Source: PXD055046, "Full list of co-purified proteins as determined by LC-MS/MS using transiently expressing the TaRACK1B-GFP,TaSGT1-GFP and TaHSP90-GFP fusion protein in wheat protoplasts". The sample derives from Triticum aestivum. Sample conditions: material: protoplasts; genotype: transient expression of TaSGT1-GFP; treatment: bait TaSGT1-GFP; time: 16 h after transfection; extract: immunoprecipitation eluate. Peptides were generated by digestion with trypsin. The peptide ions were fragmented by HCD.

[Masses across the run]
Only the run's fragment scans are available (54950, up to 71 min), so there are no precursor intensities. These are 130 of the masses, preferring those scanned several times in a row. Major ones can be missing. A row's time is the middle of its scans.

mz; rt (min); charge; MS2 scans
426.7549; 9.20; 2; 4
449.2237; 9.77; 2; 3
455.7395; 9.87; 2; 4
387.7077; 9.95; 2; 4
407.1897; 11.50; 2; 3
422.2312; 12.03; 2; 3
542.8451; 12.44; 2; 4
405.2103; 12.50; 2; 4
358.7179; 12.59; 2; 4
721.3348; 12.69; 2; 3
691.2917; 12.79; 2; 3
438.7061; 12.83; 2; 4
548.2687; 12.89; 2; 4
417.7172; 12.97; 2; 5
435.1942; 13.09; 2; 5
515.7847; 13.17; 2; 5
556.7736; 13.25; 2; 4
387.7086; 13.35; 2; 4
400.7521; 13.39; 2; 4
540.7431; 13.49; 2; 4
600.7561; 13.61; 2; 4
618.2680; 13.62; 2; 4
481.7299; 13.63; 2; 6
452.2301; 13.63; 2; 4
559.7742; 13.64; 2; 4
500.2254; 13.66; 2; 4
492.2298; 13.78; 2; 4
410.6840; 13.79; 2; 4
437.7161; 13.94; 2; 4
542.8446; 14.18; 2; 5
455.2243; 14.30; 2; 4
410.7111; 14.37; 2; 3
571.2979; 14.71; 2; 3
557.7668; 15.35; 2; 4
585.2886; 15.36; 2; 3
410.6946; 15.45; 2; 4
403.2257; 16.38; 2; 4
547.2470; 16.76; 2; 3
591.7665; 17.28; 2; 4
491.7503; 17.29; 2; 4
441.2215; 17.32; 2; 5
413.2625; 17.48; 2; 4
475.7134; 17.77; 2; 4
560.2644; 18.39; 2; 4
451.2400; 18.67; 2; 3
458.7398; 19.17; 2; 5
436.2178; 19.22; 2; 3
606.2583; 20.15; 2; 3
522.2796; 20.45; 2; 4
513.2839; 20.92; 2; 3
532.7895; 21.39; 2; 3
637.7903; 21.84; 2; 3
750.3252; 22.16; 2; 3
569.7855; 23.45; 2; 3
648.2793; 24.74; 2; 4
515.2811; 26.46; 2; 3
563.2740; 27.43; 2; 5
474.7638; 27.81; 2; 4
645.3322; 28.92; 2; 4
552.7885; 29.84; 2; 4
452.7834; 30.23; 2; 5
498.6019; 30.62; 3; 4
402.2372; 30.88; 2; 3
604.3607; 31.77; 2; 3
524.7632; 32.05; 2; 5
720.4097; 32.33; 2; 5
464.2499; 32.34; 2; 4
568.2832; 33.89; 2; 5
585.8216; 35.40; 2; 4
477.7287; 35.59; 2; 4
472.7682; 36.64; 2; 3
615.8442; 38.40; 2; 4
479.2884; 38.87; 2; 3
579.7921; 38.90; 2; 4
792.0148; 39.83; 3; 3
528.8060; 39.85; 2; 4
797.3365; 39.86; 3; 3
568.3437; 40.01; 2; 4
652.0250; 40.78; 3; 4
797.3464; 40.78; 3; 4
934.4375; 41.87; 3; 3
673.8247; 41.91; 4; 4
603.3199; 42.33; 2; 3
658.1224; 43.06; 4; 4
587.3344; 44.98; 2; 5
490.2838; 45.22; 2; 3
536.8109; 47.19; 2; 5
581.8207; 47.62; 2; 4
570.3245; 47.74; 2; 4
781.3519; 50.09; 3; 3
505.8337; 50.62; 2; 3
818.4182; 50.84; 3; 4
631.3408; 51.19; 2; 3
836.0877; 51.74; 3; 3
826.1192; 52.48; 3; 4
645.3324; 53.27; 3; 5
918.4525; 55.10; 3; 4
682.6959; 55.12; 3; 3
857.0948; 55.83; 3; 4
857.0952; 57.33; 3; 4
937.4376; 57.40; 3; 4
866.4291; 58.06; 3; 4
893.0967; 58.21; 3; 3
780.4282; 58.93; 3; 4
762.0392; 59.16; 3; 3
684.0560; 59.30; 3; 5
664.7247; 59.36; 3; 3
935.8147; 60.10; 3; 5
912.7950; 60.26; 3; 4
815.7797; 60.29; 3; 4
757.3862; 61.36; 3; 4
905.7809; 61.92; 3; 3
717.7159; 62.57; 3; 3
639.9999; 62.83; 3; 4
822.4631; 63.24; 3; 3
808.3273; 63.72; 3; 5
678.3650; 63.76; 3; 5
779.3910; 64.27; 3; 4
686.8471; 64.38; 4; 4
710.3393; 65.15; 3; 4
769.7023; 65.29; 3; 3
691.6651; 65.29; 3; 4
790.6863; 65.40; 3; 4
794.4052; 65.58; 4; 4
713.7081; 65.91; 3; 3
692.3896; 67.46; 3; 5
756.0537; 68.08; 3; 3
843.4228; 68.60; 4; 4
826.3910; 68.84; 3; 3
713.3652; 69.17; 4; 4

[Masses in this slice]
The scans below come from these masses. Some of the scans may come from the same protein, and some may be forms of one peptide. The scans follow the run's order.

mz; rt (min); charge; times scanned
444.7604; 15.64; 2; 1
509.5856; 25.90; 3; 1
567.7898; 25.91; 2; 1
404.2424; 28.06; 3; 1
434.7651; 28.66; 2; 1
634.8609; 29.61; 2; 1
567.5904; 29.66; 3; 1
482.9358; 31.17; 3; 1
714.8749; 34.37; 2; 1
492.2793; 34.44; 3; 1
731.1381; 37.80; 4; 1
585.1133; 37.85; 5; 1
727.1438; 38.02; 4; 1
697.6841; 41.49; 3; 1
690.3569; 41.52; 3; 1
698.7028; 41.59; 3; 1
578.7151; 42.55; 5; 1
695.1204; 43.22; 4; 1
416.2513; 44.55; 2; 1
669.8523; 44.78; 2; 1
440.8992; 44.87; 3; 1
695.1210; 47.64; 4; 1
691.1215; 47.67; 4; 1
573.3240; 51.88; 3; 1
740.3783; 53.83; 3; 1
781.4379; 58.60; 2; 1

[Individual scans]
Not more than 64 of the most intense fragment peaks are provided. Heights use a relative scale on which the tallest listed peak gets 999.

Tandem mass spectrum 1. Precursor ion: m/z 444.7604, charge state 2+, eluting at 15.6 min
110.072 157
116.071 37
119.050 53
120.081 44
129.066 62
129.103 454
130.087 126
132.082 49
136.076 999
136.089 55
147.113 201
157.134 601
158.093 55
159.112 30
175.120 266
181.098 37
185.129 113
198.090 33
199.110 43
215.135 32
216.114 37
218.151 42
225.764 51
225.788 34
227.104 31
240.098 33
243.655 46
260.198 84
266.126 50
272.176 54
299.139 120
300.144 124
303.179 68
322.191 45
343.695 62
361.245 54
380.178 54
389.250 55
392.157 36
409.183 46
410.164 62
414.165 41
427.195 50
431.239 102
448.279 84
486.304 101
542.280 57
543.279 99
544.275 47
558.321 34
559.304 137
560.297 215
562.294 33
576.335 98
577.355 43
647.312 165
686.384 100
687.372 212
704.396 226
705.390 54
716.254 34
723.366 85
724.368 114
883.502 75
Peak identities:
147.113 y1
260.198 y2
361.245 y3
448.279 y4
576.335 y5
704.396 y6
185.129 b2
129.103 y1-H2O
130.087 y1-NH3
558.321 y5-H2O
559.304 y5-NH3
686.384 y6-H2O
687.372 y6-NH3
343.695 y6-H2O 2+
157.134 a2
Interpretation: ALQQSTLK, probability 65%; else ALQQSTIK, probability 30%
Leucine and isoleucine cannot be told apart here.

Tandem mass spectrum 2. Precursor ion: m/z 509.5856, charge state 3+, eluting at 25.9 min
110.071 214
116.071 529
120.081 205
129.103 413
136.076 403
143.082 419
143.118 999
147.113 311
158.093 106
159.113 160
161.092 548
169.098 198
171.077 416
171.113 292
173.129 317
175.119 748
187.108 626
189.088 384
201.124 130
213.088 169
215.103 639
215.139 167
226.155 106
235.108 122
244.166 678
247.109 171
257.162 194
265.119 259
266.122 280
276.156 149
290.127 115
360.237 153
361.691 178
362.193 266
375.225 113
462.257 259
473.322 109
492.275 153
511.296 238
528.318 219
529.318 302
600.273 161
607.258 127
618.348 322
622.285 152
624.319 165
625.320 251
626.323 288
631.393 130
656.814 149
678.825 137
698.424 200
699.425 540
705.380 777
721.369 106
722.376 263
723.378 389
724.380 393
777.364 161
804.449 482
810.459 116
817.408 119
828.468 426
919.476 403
Peak identities:
175.119 y1
360.237 y3
473.322 y4
631.393 y6
622.285 y12 2+
678.825 y13 2+
171.113 b2
158.093 y1-NH3
143.118 a2
Interpretation: GILAADESTGTIGKR, carrying a calcium ion in place of two protons (+37.947 Da) at an undetermined site, probability 40%

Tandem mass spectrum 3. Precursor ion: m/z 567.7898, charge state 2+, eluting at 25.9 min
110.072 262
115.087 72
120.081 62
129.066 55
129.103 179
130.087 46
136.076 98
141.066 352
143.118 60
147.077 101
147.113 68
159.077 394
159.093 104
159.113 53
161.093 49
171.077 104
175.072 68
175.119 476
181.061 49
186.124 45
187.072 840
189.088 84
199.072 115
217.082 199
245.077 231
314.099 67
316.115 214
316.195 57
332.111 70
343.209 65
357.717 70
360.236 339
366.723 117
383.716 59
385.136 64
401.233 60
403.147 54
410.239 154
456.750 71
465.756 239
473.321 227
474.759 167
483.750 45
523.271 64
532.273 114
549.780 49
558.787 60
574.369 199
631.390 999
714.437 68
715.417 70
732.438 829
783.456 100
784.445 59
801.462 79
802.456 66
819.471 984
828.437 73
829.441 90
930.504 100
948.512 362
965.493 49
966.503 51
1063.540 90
Peak identities:
175.119 y1
360.236 y3
473.321 y4
574.369 y5
631.390 y6
316.195 y6 2+
732.438 y7
366.723 y7 2+
819.471 y8
410.239 y8 2+
948.512 y9
474.759 y9 2+
1063.540 y10
532.273 y10 2+
187.072 b2
316.115 b3
403.147 b4
343.209 y3-NH3
715.417 y7-NH3
357.717 y7-H2O 2+
801.462 y8-H2O
401.233 y8-H2O 2+
930.504 y9-H2O
465.756 y9-H2O 2+
523.271 y10-H2O 2+
385.136 b4-H2O
159.077 a2
558.787 precursor-H2O 2+
161.093 internal-ST-CO
171.077 internal-ST-H2O
186.124 internal-GK
189.088 internal-ST
199.072 internal-ES-H2O
217.082 internal-ES
245.077 internal-DE
314.099 internal-DES-H2O
332.111 internal-DES
Interpretation: ADESTGTIGKR, probability 99%

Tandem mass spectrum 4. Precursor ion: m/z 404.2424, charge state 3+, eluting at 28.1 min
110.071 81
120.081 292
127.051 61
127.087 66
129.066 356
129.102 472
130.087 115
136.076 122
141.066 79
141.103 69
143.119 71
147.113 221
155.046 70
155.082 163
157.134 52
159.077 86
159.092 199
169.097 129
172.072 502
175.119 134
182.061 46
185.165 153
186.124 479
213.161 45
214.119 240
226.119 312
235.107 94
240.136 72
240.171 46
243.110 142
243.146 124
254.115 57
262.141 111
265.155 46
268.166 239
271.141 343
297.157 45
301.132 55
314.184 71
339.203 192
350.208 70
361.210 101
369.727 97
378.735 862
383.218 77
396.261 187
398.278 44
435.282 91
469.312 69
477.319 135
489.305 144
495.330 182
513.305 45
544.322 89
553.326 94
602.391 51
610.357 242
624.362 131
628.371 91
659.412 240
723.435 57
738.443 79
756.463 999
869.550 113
Peak identities:
147.113 y1
262.141 y2
361.210 y3
489.305 y4
602.391 y5
659.412 y6
756.463 y7
378.735 y7 2+
869.550 y8
435.282 y8 2+
129.066 b2
243.110 b3
129.102 y1-H2O
130.087 y1-NH3
369.727 y7-H2O 2+
268.166 internal-LPG
271.141 internal-GNV
396.261 internal-PGIK
398.278 internal-GIKV
495.330 internal-PGIKV
610.357 internal-PGIKVD
Interpretation: AGNVLPGIKVDK, probability 65%; else AGNVIPGIKVDK, probability 30%
Leucine and isoleucine cannot be told apart here.

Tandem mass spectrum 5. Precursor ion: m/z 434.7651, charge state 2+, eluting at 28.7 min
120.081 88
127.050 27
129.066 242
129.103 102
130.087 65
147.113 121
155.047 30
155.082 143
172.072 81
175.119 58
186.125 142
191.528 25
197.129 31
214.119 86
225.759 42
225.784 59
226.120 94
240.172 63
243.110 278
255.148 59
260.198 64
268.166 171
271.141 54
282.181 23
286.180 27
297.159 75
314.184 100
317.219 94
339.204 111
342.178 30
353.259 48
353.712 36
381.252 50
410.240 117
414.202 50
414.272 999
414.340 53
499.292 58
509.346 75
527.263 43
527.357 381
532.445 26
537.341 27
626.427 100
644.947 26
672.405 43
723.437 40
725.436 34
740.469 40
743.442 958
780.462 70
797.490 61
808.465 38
Peak identities:
147.113 y1
260.198 y2
317.219 y3
414.272 y4
527.357 y5
626.427 y6
740.469 y7
797.490 y8
129.066 b2
243.110 b3
342.178 b4
129.103 y1-H2O
130.087 y1-NH3
723.437 y7-NH3
780.462 y8-NH3
314.184 a4
155.082 internal-PG
172.072 internal-GN
186.125 internal-NV-CO
214.119 internal-NV
268.166 internal-LPG
271.141 internal-GNV
381.252 internal-LPGI
Interpretation: AGNVLPGIK, probability 65%; else AGNVIPGIK, probability 30%
Leucine and isoleucine cannot be told apart here.

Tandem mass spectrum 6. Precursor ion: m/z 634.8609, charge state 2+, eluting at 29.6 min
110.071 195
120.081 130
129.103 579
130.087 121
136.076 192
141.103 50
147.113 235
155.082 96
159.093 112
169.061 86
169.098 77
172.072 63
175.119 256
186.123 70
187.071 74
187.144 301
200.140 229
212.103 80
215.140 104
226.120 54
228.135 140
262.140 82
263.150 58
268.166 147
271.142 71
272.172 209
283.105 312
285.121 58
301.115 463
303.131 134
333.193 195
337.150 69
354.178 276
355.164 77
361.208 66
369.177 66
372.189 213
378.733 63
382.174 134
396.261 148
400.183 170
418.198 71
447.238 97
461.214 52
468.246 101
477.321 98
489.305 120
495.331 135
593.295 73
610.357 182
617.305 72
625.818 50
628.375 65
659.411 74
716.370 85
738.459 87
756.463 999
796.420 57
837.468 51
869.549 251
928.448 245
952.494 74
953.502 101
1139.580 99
Peak identities:
147.113 y1
262.140 y2
361.208 y3
489.305 y4
659.411 y6
756.463 y7
378.733 y7 2+
869.549 y8
187.071 b2
301.115 b3
400.183 b4
129.103 y1-H2O
130.087 y1-NH3
738.459 y7-H2O
169.061 b2-H2O
283.105 b3-H2O
382.174 b4-H2O
593.295 b6-NH3
372.189 a4
268.166 internal-LPG
271.142 internal-GNV
396.261 internal-PGIK
495.331 internal-PGIKV
610.357 internal-PGIKVD
Interpretation: EGNVLPGIKVDK, probability 99%

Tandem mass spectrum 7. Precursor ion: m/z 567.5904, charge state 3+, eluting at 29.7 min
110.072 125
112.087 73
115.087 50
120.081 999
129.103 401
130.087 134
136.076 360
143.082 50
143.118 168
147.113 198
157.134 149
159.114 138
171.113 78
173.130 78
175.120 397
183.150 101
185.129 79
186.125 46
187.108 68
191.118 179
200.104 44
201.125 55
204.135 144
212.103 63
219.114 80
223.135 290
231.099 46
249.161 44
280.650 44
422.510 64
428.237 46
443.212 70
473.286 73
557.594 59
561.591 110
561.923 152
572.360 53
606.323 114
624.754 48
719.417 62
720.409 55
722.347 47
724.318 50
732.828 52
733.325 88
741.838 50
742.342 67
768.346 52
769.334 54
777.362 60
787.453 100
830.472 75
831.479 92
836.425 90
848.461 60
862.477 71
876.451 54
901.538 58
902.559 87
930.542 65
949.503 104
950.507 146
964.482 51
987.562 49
Peak identities:
175.120 y1
223.135 y3 2+
280.650 y4 2+
741.838 y12 2+
777.362 y13 2+
219.114 b2
428.237 y3-NH3
443.212 y7-NH3 2+
732.828 y12-H2O 2+
733.325 y12-NH3 2+
768.346 y13-H2O 2+
191.118 a2
561.591 precursor-H2O 3+
561.923 precursor-NH3 3+
112.087 immonium R-NH3
120.081 immonium F
742.342 y12 2+ 13C
Interpretation: FASINVENVEDNRR with a calcium ion in place of two protons (+37.947 Da) (unlocalised), probability 35%

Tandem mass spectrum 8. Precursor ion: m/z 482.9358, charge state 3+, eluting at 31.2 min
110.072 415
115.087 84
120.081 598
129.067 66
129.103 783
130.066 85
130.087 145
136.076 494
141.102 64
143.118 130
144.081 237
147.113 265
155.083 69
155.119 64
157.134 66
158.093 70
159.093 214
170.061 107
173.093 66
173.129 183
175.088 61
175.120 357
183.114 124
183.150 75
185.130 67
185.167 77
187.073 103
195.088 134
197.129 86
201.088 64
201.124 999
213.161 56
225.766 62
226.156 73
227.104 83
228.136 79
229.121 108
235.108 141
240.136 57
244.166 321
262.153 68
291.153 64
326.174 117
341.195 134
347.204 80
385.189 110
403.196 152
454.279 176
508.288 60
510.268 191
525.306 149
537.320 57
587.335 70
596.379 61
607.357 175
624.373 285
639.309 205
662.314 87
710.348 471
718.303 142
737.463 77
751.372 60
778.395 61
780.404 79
Peak identities:
175.120 y1
347.204 y3
510.268 y4
639.309 y5
710.348 y6
525.306 b5
624.373 b6
737.463 b7
158.093 y1-NH3
141.102 b3-H2O 2+
596.379 a6
326.174 internal-PEV
136.076 immonium Y
Interpretation: KVAPEVIAEYTAR, probability 99%

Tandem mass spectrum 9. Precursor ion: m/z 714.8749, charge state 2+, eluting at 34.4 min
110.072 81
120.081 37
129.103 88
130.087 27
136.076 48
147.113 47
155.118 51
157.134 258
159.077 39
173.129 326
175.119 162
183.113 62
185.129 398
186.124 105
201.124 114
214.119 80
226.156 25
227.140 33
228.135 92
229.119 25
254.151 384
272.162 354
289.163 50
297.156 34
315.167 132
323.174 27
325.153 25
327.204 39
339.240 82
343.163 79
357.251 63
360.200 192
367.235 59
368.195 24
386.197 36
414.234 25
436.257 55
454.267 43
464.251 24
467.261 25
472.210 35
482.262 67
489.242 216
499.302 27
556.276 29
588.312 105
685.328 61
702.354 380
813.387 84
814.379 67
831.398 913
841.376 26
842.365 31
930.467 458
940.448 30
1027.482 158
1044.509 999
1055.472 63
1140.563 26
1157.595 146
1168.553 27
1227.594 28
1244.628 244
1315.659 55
Peak identities:
175.119 y1
289.163 y2
360.200 y3
489.242 y4
588.312 y5
702.354 y6
831.398 y7
930.467 y8
1044.509 y9
1157.595 y10
1244.628 y11
1315.659 y12
185.129 b2
272.162 b3
685.328 y6-NH3
813.387 y7-H2O
814.379 y7-NH3
1027.482 y9-NH3
1140.563 y10-NH3
1227.594 y11-NH3
254.151 b3-H2O
367.235 b4-H2O
482.262 b5-NH3
157.134 a2
159.077 internal-AS
173.129 internal-SI-CO
183.113 internal-SI-H2O
186.124 internal-NV-CO
201.124 internal-SI
214.119 internal-NV
228.135 internal-IN
229.119 internal-VE
297.156 internal-SIN-H2O
315.167 internal-SIN
325.153 internal-NVE-H2O
327.204 internal-INV
343.163 internal-NVE
414.234 internal-SINV
Interpretation: LASINVENVEANR, probability 99%

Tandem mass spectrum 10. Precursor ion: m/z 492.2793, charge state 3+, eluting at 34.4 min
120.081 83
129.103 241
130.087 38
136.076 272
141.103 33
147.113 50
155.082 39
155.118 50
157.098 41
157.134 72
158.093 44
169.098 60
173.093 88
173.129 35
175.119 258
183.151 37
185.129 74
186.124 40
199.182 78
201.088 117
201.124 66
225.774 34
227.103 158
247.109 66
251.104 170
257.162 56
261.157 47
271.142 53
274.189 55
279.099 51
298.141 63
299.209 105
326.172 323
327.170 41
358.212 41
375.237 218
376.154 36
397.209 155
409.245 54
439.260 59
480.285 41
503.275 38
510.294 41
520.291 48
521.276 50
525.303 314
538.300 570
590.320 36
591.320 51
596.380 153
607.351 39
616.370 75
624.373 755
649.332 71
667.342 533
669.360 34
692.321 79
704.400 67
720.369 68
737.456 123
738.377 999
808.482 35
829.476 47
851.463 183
Peak identities:
175.119 y1
274.189 y2
375.237 y3
538.300 y4
667.342 y5
738.377 y6
851.463 y7
299.209 b3
525.303 b5
624.373 b6
737.456 b7
158.093 y1-NH3
257.162 y2-NH3
358.212 y3-NH3
520.291 y4-H2O
521.276 y4-NH3
649.332 y5-H2O
720.369 y6-H2O
141.103 b3-H2O 2+
607.351 b6-NH3
596.380 a6
157.134 internal-IA-CO
169.098 internal-AP
173.093 internal-AE-CO
173.129 internal-TV-CO
185.129 internal-IA
201.088 internal-AE
201.124 internal-TV
227.103 internal-PE
298.141 internal-APE
326.172 internal-PEV
397.209 internal-VAPE
510.294 internal-PEVIA
136.076 immonium Y
Interpretation: KVAPEVIAEYTVR, probability 99%

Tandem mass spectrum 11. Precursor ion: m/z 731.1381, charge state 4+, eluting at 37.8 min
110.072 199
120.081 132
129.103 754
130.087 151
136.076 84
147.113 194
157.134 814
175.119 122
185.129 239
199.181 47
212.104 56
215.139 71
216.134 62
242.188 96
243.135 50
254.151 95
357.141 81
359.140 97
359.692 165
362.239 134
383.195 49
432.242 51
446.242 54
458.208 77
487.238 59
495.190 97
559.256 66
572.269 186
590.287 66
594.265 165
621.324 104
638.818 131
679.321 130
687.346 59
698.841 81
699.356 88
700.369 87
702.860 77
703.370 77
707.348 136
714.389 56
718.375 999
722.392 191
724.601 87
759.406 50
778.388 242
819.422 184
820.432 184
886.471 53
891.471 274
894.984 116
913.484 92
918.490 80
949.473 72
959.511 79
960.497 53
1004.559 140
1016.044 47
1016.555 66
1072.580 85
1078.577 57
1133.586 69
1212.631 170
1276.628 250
Peak identities:
147.113 y1
362.239 y3
621.324 y6
718.375 y7
359.692 y7 2+
819.422 y8
918.490 y9
590.287 y11 2+
1276.628 y12
638.818 y12 2+
702.860 y13 2+
894.984 y17 2+
959.511 y18 2+
1016.044 y19 2+
1072.580 y20 2+
185.129 b2
679.321 b6
778.388 b7
891.471 b8
446.242 b8 2+
1004.559 b9
1133.586 b10
129.103 y1-H2O
130.087 y1-NH3
700.369 y7-H2O
1212.631 y12-CH4SO
886.471 y17-NH3 2+
157.134 a2
212.104 internal-PN
215.139 internal-TL
216.134 internal-SK
242.188 internal-LK
243.135 internal-LE
357.141 internal-PGSD
359.140 internal-PNM[Oxidation]
458.208 internal-PNM[Oxidation]V
487.238 internal-KPNM[Oxidation]
559.256 internal-PNM[Oxidation]VT
572.269 internal-PGSDSK
110.072 immonium H
820.432 y8 13C
1016.555 y19 2+ 13C
Interpretation: ALNDQHVLLEGTLLKPNM[Oxidation]VTPGSDSKK, probability 99%

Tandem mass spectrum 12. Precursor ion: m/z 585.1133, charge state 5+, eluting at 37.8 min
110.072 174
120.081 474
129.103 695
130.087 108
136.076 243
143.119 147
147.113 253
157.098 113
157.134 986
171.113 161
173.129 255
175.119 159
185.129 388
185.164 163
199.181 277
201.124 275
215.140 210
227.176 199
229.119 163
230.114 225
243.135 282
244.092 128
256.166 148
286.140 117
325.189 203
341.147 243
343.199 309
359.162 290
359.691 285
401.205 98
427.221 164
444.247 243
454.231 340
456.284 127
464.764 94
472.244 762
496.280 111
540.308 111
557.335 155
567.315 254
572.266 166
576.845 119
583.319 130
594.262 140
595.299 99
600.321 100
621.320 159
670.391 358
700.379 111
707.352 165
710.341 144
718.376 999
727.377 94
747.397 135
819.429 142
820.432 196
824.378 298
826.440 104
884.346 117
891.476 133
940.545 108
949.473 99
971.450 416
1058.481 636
Same neutral mass as scan 11, in a different charge state and at about the same time. The peaks in common include that scan's b2, b8, y1, y6, y7, y7 2+ and y8.
Peak identities:
147.113 y1
621.320 y6
718.376 y7
359.691 y7 2+
819.429 y8
185.129 b2
891.476 b8
129.103 y1-H2O
130.087 y1-NH3
401.205 y8-H2O 2+
157.134 a2
572.266 internal-PGSDSK
110.072 immonium H
Interpretation: ALNDQHVLLEGTLLKPNM[Oxidation]VTPGSDSKK, probability 60%

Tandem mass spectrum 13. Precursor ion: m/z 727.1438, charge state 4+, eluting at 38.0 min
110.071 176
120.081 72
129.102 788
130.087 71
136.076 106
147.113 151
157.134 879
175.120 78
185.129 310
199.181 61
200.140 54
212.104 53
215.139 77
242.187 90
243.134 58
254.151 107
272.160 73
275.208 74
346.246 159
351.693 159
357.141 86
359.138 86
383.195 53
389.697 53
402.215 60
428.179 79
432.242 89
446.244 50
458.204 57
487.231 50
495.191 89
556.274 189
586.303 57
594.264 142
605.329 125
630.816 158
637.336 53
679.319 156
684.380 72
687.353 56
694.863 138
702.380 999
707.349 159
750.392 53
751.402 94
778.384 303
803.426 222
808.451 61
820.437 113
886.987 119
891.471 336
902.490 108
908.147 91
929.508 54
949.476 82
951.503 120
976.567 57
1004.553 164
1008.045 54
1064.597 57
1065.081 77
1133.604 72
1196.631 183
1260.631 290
Peak identities:
147.113 y1
275.208 y2
346.246 y3
605.329 y6
702.380 y7
351.693 y7 2+
803.426 y8
402.215 y8 2+
902.490 y9
1260.631 y12
630.816 y12 2+
694.863 y13 2+
751.402 y14 2+
886.987 y17 2+
951.503 y18 2+
1008.045 y19 2+
1064.597 y20 2+
185.129 b2
679.319 b6
778.384 b7
389.697 b7 2+
891.471 b8
446.244 b8 2+
1004.553 b9
1133.604 b10
129.102 y1-H2O
130.087 y1-NH3
1196.631 y12-CH4SO
637.336 b12-H2O 2+
157.134 a2
750.392 a7
200.140 internal-AK
212.104 internal-PN
215.139 internal-TL
242.187 internal-LK
243.134 internal-LE
254.151 internal-GTL-H2O
272.160 internal-GTL
357.141 internal-PGSD
359.138 internal-PNM[Oxidation]
428.179 internal-PGSDA
458.204 internal-PNM[Oxidation]V
487.231 internal-KPNM[Oxidation]
556.274 internal-PGSDAK
110.071 immonium H
Interpretation: ALNDQHVLLEGTLLKPNM[Oxidation]VTPGSDAKK, probability 99%

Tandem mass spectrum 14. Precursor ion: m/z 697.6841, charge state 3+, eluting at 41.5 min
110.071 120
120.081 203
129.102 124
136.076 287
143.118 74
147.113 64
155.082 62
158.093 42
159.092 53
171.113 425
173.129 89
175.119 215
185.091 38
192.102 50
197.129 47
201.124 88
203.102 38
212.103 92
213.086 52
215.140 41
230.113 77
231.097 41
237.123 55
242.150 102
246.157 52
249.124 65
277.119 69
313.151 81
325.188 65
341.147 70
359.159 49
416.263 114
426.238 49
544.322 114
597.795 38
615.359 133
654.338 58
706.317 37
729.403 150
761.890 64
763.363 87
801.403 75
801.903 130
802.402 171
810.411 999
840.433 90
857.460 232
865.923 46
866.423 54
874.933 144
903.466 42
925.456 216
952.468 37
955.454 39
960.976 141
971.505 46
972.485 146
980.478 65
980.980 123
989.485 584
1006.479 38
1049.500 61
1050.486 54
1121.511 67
Peak identities: -
Interpretation: unassigned

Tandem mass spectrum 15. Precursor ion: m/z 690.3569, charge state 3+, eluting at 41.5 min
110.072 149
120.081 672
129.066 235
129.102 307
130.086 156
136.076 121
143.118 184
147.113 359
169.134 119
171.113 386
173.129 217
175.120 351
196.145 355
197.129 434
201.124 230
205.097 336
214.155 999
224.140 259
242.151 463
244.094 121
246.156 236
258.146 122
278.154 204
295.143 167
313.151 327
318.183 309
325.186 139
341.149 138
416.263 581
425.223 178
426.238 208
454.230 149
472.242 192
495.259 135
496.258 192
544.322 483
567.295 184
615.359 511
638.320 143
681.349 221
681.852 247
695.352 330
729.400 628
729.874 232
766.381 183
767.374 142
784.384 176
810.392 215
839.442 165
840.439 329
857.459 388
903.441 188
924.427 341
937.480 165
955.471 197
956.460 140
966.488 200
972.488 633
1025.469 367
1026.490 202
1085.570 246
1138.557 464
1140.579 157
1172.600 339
Peak identities:
175.120 y1
246.156 y2
416.263 y4
544.322 y5
615.359 y6
729.400 y7
857.459 y8
972.488 y9
1085.570 y10
1172.600 y11
171.113 b2
242.151 b3
472.242 b5
784.384 b8
840.439 y8-NH3
224.140 b3-H2O
325.186 b4-H2O
454.230 b5-H2O
638.320 b7-H2O
766.381 b8-H2O
966.488 b10-H2O
143.118 a2
214.155 a3
129.066 internal-GA
173.129 internal-LS-CO
201.124 internal-LS
244.094 internal-DQ
295.143 internal-PSQ-H2O
313.151 internal-PSQ
426.238 internal-PSQL
Interpretation: IGATEPSQLSIDQNAQGLAR, probability 99%

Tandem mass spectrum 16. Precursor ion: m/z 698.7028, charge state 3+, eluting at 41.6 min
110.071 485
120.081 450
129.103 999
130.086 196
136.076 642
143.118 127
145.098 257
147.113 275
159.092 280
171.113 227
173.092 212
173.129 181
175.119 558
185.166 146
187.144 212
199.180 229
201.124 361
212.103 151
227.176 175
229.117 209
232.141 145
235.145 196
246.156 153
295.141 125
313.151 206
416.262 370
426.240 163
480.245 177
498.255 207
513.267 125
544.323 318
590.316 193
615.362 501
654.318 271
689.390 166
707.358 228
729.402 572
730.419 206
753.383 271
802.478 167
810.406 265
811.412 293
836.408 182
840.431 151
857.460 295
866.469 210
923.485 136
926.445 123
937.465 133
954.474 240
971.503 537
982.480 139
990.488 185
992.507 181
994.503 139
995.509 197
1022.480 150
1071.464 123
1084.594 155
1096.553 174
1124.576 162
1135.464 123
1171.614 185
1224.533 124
Peak identities:
175.119 y1
246.156 y2
416.262 y4
544.323 y5
615.362 y6
729.402 y7
857.460 y8
971.503 y9
1084.594 y10
1171.614 y11
171.113 b2
498.255 b5
810.406 b8
923.485 b9
840.431 y8-NH3
954.474 y9-NH3
480.245 b5-H2O
992.507 b10-H2O
143.118 a2
295.141 internal-PSQ-H2O
313.151 internal-PSQ
513.267 internal-PSQLS
Interpretation: IGPTEPSQLSINQNAQGLAR, probability 99%

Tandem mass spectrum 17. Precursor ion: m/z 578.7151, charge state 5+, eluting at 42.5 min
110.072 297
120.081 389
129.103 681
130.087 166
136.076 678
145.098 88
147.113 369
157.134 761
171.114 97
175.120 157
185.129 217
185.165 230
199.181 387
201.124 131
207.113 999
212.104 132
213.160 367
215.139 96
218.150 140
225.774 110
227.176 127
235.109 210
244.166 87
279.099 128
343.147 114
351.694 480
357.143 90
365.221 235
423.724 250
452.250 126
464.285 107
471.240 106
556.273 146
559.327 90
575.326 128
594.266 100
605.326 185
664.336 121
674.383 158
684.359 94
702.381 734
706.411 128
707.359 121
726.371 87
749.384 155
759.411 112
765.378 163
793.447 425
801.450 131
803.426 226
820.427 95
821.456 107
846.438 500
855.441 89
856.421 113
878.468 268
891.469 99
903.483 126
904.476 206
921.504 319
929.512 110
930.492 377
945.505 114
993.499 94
Against scan 13, this peptide measures about 16.01 Da lighter. The peaks in common include scan 13's b2, b8, y1, y6, y7, y7 2+ and y8.
Peak identities:
147.113 y1
605.326 y6
702.381 y7
351.694 y7 2+
803.426 y8
185.129 b2
891.469 b8
129.103 y1-H2O
130.087 y1-NH3
157.134 a2
357.143 internal-PGSD
471.240 internal-KPNM
556.273 internal-PGSDAK
110.072 immonium H
Interpretation: ALNDQHVLLEGTLLKPNMVTPGSDAKK, probability 90%

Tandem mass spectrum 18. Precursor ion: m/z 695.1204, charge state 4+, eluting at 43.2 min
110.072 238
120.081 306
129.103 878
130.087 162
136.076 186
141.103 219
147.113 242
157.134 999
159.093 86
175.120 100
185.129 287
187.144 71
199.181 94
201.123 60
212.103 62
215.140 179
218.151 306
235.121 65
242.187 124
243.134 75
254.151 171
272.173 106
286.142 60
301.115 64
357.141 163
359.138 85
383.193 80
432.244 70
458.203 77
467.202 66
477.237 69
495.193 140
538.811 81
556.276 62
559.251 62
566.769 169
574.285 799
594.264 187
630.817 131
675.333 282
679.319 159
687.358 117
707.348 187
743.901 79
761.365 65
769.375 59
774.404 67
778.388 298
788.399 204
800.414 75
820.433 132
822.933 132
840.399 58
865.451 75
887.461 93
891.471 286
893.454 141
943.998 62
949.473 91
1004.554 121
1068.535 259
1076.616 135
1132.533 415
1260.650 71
Compared with scan 13, this peptide measures about 128.09 Da lighter. Recurring here: scan 13's b2, b6, b7, b8, b9 and y1. Shifted by that mass: scan 13's y3 to 218.151 (y2 here), y6 to 477.237 (y5 here), y7 to 574.285 (y6 here), y8 to 675.333 (y7 here), y9 to 774.404 (y8 here).
Peak identities:
147.113 y1
218.151 y2
477.237 y5
574.285 y6
675.333 y7
774.404 y8
1132.533 y11
566.769 y11 2+
630.817 y12 2+
687.358 y13 2+
743.901 y14 2+
822.933 y16 2+
887.461 y17 2+
943.998 y18 2+
185.129 b2
679.319 b6
778.388 b7
891.471 b8
1004.554 b9
129.103 y1-H2O
130.087 y1-NH3
201.123 y2-NH3
556.276 y6-H2O
1068.535 y11-CH4SO
761.365 b7-NH3
157.134 a2
187.144 internal-TL-CO
212.103 internal-PN
215.140 internal-TL
242.187 internal-LK
243.134 internal-LE
357.141 internal-PGSD
359.138 internal-PNM[Oxidation]
495.193 internal-NDQH
110.072 immonium H
Interpretation: ALNDQHVLLEGTLLKPNM[Oxidation]VTPGSDAK, probability 99%

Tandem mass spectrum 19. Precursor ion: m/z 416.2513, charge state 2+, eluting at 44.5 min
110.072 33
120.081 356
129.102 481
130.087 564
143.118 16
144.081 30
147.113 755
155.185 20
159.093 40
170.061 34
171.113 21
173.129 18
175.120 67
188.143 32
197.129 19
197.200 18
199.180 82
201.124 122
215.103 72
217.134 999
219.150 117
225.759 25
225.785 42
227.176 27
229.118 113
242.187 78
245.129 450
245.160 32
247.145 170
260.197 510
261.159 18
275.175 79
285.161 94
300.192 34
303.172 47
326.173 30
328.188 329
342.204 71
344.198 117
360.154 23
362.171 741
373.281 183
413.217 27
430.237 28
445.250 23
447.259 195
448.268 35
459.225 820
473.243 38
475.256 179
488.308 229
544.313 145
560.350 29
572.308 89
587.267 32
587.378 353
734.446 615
Peak identities:
147.113 y1
260.197 y2
373.281 y3
488.308 y4
587.378 y5
734.446 y6
245.129 b2
344.198 b3
459.225 b4
572.308 b5
129.102 y1-H2O
130.087 y1-NH3
242.187 y2-H2O
217.134 a2
544.313 a5
199.180 internal-IL-CO
201.124 internal-DI-CO
215.103 internal-VD
219.150 internal-FV-CO
227.176 internal-IL
229.118 internal-DI
247.145 internal-FV
328.188 internal-VDI
342.204 internal-DIL
362.171 internal-FVD
475.256 internal-FVDI
120.081 immonium F
Interpretation: PFVDILK, probability 99%

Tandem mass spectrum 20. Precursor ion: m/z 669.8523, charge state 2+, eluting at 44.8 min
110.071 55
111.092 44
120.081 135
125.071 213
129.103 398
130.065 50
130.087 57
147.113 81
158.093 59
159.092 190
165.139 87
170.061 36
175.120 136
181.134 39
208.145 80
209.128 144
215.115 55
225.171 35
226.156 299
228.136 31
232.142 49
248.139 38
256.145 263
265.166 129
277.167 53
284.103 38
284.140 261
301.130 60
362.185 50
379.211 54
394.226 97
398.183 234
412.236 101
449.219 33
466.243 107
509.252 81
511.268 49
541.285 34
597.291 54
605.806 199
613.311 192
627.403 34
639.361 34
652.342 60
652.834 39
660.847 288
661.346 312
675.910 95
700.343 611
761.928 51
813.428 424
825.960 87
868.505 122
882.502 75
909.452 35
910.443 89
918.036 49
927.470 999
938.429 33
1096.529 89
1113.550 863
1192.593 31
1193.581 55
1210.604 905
Peak identities:
175.120 y1
232.142 y2
379.211 y3
466.243 y4
613.311 y5
700.343 y6
813.428 y7
927.470 y8
1113.550 y9
1210.604 y10
605.806 y10 2+
226.156 b2
412.236 b3
639.361 b5
158.093 y1-NH3
215.115 y2-NH3
362.185 y3-NH3
449.219 y4-NH3
909.452 y8-H2O
910.443 y8-NH3
1096.529 y9-NH3
1192.593 y10-H2O
1193.581 y10-NH3
597.291 y10-NH3 2+
208.145 b2-H2O
209.128 b2-NH3
394.226 b3-H2O
509.252 b4-NH3
660.847 precursor-H2O 2+
661.346 precursor-NH3 2+
228.136 internal-NL
256.145 internal-PW-CO
284.140 internal-PW
301.130 internal-WN
398.183 internal-PWN
511.268 internal-PWNL
120.081 immonium F
159.092 immonium W
Interpretation: KPWNLSFSFGR, probability 99%

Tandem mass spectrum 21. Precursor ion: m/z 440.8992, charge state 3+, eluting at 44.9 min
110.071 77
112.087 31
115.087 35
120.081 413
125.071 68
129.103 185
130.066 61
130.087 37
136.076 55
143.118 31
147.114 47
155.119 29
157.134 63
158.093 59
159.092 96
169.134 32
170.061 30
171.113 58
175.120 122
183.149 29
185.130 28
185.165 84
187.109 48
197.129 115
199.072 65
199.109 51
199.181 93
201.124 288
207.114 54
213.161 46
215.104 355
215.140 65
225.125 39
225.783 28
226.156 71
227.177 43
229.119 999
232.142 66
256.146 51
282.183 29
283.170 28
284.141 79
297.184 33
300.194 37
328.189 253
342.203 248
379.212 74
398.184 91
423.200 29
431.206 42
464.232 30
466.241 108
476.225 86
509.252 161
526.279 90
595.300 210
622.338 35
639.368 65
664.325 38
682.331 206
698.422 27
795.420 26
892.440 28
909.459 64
Compared with scan 20, this peptide measures about 18.01 Da lighter. The peaks in common include scan 20's b2, b5, y1, y2 and y3. Shifted by that mass: that scan's y5 to 595.300, y6 to 682.331, y7 to 795.420, y8 to 909.459.
Peak identities:
175.120 y1
232.142 y2
379.212 y3
595.300 y5
682.331 y6
795.420 y7
909.459 y8
226.156 b2
526.279 b4
639.368 b5
158.093 y1-NH3
431.206 y4-NH3
664.325 y6-H2O
892.440 y8-NH3
509.252 b4-NH3
622.338 b5-NH3
398.184 internal-PWN
112.087 immonium R-NH3
120.081 immonium F
159.092 immonium W
Interpretation: KPWNLSFS[Dehydrated]FGR, probability 75%; else KPWNLS[Dehydrated]FSFGR, probability 5%
The doubt is over which residue is modified.

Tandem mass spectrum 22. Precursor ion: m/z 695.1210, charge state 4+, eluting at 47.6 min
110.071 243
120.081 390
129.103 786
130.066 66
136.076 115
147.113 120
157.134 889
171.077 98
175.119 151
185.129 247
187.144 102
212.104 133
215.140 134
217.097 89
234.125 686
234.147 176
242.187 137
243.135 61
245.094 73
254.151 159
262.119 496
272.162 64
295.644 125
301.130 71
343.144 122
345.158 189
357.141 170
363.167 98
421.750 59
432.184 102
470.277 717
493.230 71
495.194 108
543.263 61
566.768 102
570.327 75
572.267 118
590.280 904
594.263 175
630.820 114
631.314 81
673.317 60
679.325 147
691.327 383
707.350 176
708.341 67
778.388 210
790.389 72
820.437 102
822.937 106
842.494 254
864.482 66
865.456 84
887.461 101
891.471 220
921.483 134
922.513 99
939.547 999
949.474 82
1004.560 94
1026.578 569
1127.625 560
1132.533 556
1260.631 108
Relative to scan 11, this peptide measures about 144.07 Da lighter. Recurring here: scan 11's b2, b6, b7, b8, b9 and y1. Shifted by that mass, divided by the ion's charge: that scan's y13 2+ to 630.820 (y12 2+ here), y17 2+ to 822.937 (y16 2+ here), y18 2+ to 887.461 (y17 2+ here).
Peak identities:
147.113 y1
234.147 y2
493.230 y5
590.280 y6
295.644 y6 2+
691.327 y7
790.389 y8
1132.533 y11
566.768 y11 2+
1260.631 y12
630.820 y12 2+
822.937 y16 2+
887.461 y17 2+
185.129 b2
679.325 b6
778.388 b7
891.471 b8
1004.560 b9
129.103 y1-H2O
572.267 y6-H2O
673.317 y7-H2O
157.134 a2
254.151 internal-GTL-H2O
272.162 internal-GTL
343.144 internal-PNM
345.158 internal-NMV
357.141 internal-PGSD
495.194 internal-NDQH
543.263 internal-PNMVT
110.071 immonium H
Interpretation: ALNDQHVLLEGTLLKPNMVTPGSDSK, probability 99%
Another precursor seems to contribute: NFTSPPNMIVIR, charge 2, m/z 694.87; its peaks: y1 175.119, b2 262.119, b3 363.167, y7 842.494, y8 939.547, y9 1026.578, y10 1127.625

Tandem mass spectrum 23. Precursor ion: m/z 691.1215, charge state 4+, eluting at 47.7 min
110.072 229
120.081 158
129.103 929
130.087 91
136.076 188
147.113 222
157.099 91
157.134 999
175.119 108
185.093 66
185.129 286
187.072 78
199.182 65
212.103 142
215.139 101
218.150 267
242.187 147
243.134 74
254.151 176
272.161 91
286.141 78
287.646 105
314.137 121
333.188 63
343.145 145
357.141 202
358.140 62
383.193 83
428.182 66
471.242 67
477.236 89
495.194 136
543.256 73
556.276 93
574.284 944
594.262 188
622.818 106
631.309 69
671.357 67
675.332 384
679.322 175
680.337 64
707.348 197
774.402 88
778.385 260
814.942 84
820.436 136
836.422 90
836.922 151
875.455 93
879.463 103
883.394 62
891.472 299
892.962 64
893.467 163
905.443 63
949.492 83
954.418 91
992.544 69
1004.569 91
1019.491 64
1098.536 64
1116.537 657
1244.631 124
Relative to scan 18, this peptide measures about 16.00 Da lighter. Shared peaks include that scan's b7, b8, y1, y2, y5, y6, y7 and y8. Shifted by that mass, divided by the ion's charge: that scan's y11 to 1116.537, y12 2+ to 622.818, y16 2+ to 814.942, y17 2+ to 879.463.
Peak identities:
147.113 y1
218.150 y2
477.236 y5
574.284 y6
287.646 y6 2+
675.332 y7
774.402 y8
905.443 y9
1019.491 y10
1116.537 y11
1244.631 y12
622.818 y12 2+
814.942 y16 2+
879.463 y17 2+
992.544 y19 2+
185.129 b2
679.322 b6
778.385 b7
891.472 b8
129.103 y1-H2O
130.087 y1-NH3
556.276 y6-H2O
1098.536 y11-H2O
157.134 a2
187.072 internal-EG
212.103 internal-PN
215.139 internal-TL
242.187 internal-LK
243.134 internal-LE
254.151 internal-GTL-H2O
272.161 internal-GTL
343.145 internal-PNM
357.141 internal-PGSD
358.140 internal-NDQ
428.182 internal-PGSDA
471.242 internal-KPNM
495.194 internal-NDQH
110.072 immonium H
Interpretation: ALNDQHVLLEGTLLKPNMVTPGSDAK, probability 99%

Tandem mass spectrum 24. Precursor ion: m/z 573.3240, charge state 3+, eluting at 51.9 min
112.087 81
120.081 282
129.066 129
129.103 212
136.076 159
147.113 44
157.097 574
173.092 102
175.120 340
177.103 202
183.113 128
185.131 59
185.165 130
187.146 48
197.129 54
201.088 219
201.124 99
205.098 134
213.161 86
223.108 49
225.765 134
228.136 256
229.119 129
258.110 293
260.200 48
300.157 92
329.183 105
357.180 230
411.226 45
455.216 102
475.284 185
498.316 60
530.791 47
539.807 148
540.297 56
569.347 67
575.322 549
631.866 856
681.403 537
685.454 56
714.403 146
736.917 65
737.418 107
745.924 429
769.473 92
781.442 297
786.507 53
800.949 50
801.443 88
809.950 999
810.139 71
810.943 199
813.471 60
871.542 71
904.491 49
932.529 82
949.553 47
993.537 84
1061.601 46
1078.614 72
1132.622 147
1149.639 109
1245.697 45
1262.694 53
Peak identities:
175.120 y1
685.454 y6
786.507 y7
949.553 y8
475.284 y8 2+
1078.614 y9
539.807 y9 2+
1149.639 y10
575.322 y10 2+
631.866 y11 2+
681.403 y12 2+
745.924 y13 2+
781.442 y14 2+
809.950 y15 2+
157.097 b2
228.136 b3
357.180 b4
498.316 y4-NH3
569.347 y5-NH3
769.473 y7-NH3
932.529 y8-NH3
530.791 y9-H2O 2+
1132.622 y10-NH3
1245.697 y11-NH3
736.917 y13-H2O 2+
737.418 y13-NH3 2+
800.949 y15-H2O 2+
801.443 y15-NH3 2+
129.103 a2
329.183 a4
129.066 internal-GA
173.092 internal-AE-CO
183.113 internal-TV-H2O
185.131 internal-IA
185.165 internal-VI-CO
201.088 internal-AE
201.124 internal-TV
213.161 internal-VI
229.119 internal-EV
258.110 internal-GAE
300.157 internal-AEV
112.087 immonium R-NH3
136.076 immonium Y
Interpretation: VGAEVIAEYTVAALRR, probability 99%

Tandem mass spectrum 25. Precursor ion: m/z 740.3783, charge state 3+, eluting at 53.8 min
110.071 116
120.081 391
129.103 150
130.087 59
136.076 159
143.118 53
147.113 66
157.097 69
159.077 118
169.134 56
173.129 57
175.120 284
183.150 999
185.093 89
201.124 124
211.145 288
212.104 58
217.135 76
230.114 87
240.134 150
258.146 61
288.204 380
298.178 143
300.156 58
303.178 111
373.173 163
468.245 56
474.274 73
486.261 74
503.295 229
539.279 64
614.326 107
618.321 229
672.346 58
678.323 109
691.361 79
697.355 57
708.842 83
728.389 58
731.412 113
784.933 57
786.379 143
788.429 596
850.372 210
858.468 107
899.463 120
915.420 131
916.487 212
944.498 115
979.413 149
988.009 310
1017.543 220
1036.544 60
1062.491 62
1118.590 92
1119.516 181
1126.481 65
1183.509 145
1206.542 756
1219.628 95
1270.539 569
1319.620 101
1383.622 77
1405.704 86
Peak identities:
175.120 y1
303.178 y3
503.295 y5
618.321 y6
731.412 y7
788.429 y8
916.487 y9
1017.543 y10
1118.590 y11
1219.628 y12
1405.704 y14
159.077 b2
258.146 b3
373.173 b4
486.261 b5
614.326 b7
899.463 y9-NH3
240.134 b3-H2O
468.245 b5-H2O
539.279 b6-H2O
697.355 b8-H2O
212.104 internal-AGT-H2O
230.114 internal-AGT
300.156 internal-DIA
Interpretation: GTVDIAGTVGETTTQGLDSLGAR, probability 99%

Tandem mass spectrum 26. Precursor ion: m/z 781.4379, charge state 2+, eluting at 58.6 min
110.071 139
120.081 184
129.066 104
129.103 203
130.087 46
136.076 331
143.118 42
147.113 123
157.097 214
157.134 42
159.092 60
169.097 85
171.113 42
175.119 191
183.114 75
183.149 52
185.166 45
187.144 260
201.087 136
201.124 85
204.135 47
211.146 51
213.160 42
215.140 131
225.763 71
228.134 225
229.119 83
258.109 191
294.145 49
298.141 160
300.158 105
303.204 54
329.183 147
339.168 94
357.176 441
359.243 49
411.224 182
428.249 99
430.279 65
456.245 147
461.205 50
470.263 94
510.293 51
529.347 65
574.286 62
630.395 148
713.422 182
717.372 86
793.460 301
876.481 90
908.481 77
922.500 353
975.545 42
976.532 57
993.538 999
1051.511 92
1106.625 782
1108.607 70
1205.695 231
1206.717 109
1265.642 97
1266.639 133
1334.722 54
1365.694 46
Relative to scan 24, this peptide measures about 156.09 Da lighter. Recurring here: scan 24's b2, b3, b4 and y1. Moved by the same mass: that scan's y8 to 793.460 (y7 here), y10 to 993.538 (y9 here).
Peak identities:
175.119 y1
359.243 y3
430.279 y4
529.347 y5
630.395 y6
793.460 y7
922.500 y8
993.538 y9
1106.625 y10
1205.695 y11
1334.722 y12
157.097 b2
228.134 b3
357.176 b4
456.245 b5
339.168 b4-H2O
129.103 a2
329.183 a4
428.249 a5
129.066 internal-GA
143.118 internal-VA-CO
171.113 internal-VA
183.114 internal-TV-H2O
185.166 internal-VI-CO
201.087 internal-AE
201.124 internal-TV
213.160 internal-VI
229.119 internal-EV
258.109 internal-GAE
300.158 internal-AEV
136.076 immonium Y
Interpretation: VGAEVIAEYTVAALR, probability 90%
Another precursor seems to contribute: TLTAVHDGILEDVVYPAEIVGK, charge 3, m/z 780.42; its peaks: y1 147.113, y2 204.135, b2 215.140, y3 303.204, y7 713.422, y8 876.481, b9 908.481, b12 1265.642

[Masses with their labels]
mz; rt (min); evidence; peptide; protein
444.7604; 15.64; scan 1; ALQQSTLK (I or L uncertain); Fructose-bisphosphate aldolase (A0A1D5VE13)
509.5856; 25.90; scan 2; GILAADESTGTIGKR plus a calcium ion in place of two protons (+37.947 Da), site not determined (only a guess); Fructose-bisphosphate aldolase (A0A1D5VE13), if the peptide is right
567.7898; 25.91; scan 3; ADESTGTIGKR; Fructose-bisphosphate aldolase (A0A1D5VE13)
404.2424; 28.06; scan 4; AGNVLPGIKVDK (I or L uncertain); Fructose-bisphosphate aldolase (A0A1D5VE13)
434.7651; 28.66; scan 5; AGNVLPGIK (I or L uncertain); Fructose-bisphosphate aldolase (A0A1D5VE13)
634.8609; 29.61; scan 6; EGNVLPGIKVDK; a variant or close relative of Fructose-bisphosphate aldolase (A0A1D5VE13)
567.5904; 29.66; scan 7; FASINVENVEDNRR, carrying a calcium ion in place of two protons (+37.947 Da) at an undetermined site (only a guess); Fructose-bisphosphate aldolase (A0A1D5VE13), if the peptide is right
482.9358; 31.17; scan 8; KVAPEVIAEYTAR; a variant or close relative of Fructose-bisphosphate aldolase (A0A1D5VE13)
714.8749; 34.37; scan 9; LASINVENVEANR; a variant or close relative of Fructose-bisphosphate aldolase (A0A1D5VE13)
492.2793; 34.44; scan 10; KVAPEVIAEYTVR; Fructose-bisphosphate aldolase (A0A1D5VE13)
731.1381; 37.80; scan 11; ALNDQHVLLEGTLLKPNM[Oxidation]VTPGSDSKK; a variant or close relative of Fructose-bisphosphate aldolase (A0A1D5VE13)
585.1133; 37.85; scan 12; ALNDQHVLLEGTLLKPNM[Oxidation]VTPGSDSKK (uncertain); a variant or close relative of Fructose-bisphosphate aldolase (A0A1D5VE13), if the peptide is right
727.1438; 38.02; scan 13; ALNDQHVLLEGTLLKPNM[Oxidation]VTPGSDAKK; Fructose-bisphosphate aldolase (A0A1D5VE13)
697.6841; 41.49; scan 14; unknown; -
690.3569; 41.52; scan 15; IGATEPSQLSIDQNAQGLAR; Fructose-bisphosphate aldolase (A0A1D5VE13)
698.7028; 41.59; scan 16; IGPTEPSQLSINQNAQGLAR; a variant or close relative of Fructose-bisphosphate aldolase (A0A1D5VE13)
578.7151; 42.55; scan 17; ALNDQHVLLEGTLLKPNMVTPGSDAKK; Fructose-bisphosphate aldolase (A0A1D5VE13)
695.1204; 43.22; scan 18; ALNDQHVLLEGTLLKPNM[Oxidation]VTPGSDAK; Fructose-bisphosphate aldolase (A0A1D5VE13)
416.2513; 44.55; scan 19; PFVDILK; Fructose-bisphosphate aldolase (A0A1D5VE13)
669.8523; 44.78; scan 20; KPWNLSFSFGR; Fructose-bisphosphate aldolase (A0A1D5VE13)
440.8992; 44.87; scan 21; KPWNLSFS[Dehydrated]FGR (site uncertain); Fructose-bisphosphate aldolase (A0A1D5VE13)
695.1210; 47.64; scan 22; ALNDQHVLLEGTLLKPNMVTPGSDSK; a variant or close relative of Fructose-bisphosphate aldolase (A0A1D5VE13)
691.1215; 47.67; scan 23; ALNDQHVLLEGTLLKPNMVTPGSDAK; Fructose-bisphosphate aldolase (A0A1D5VE13)
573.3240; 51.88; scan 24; VGAEVIAEYTVAALRR; a variant or close relative of Fructose-bisphosphate aldolase (A0A1D5VE13)
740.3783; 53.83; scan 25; GTVDIAGTVGETTTQGLDSLGAR; a variant or close relative of Fructose-bisphosphate aldolase (A0A1D5VE13)
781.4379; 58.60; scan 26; VGAEVIAEYTVAALR; a variant or close relative of Fructose-bisphosphate aldolase (A0A1D5VE13)

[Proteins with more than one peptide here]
- Scans 1, 3, 4, 5, 6, 8, 9, 10, 11, 13, 15, 16, 17, 18, 19, 20, 21, 22, 23, 24, 25 and 26: 19 peptides of Fructose-bisphosphate aldolase (LOC123071650, A0A1D5VE13) or of its close relatives. Scans 2, 7 and 12 may belong here too.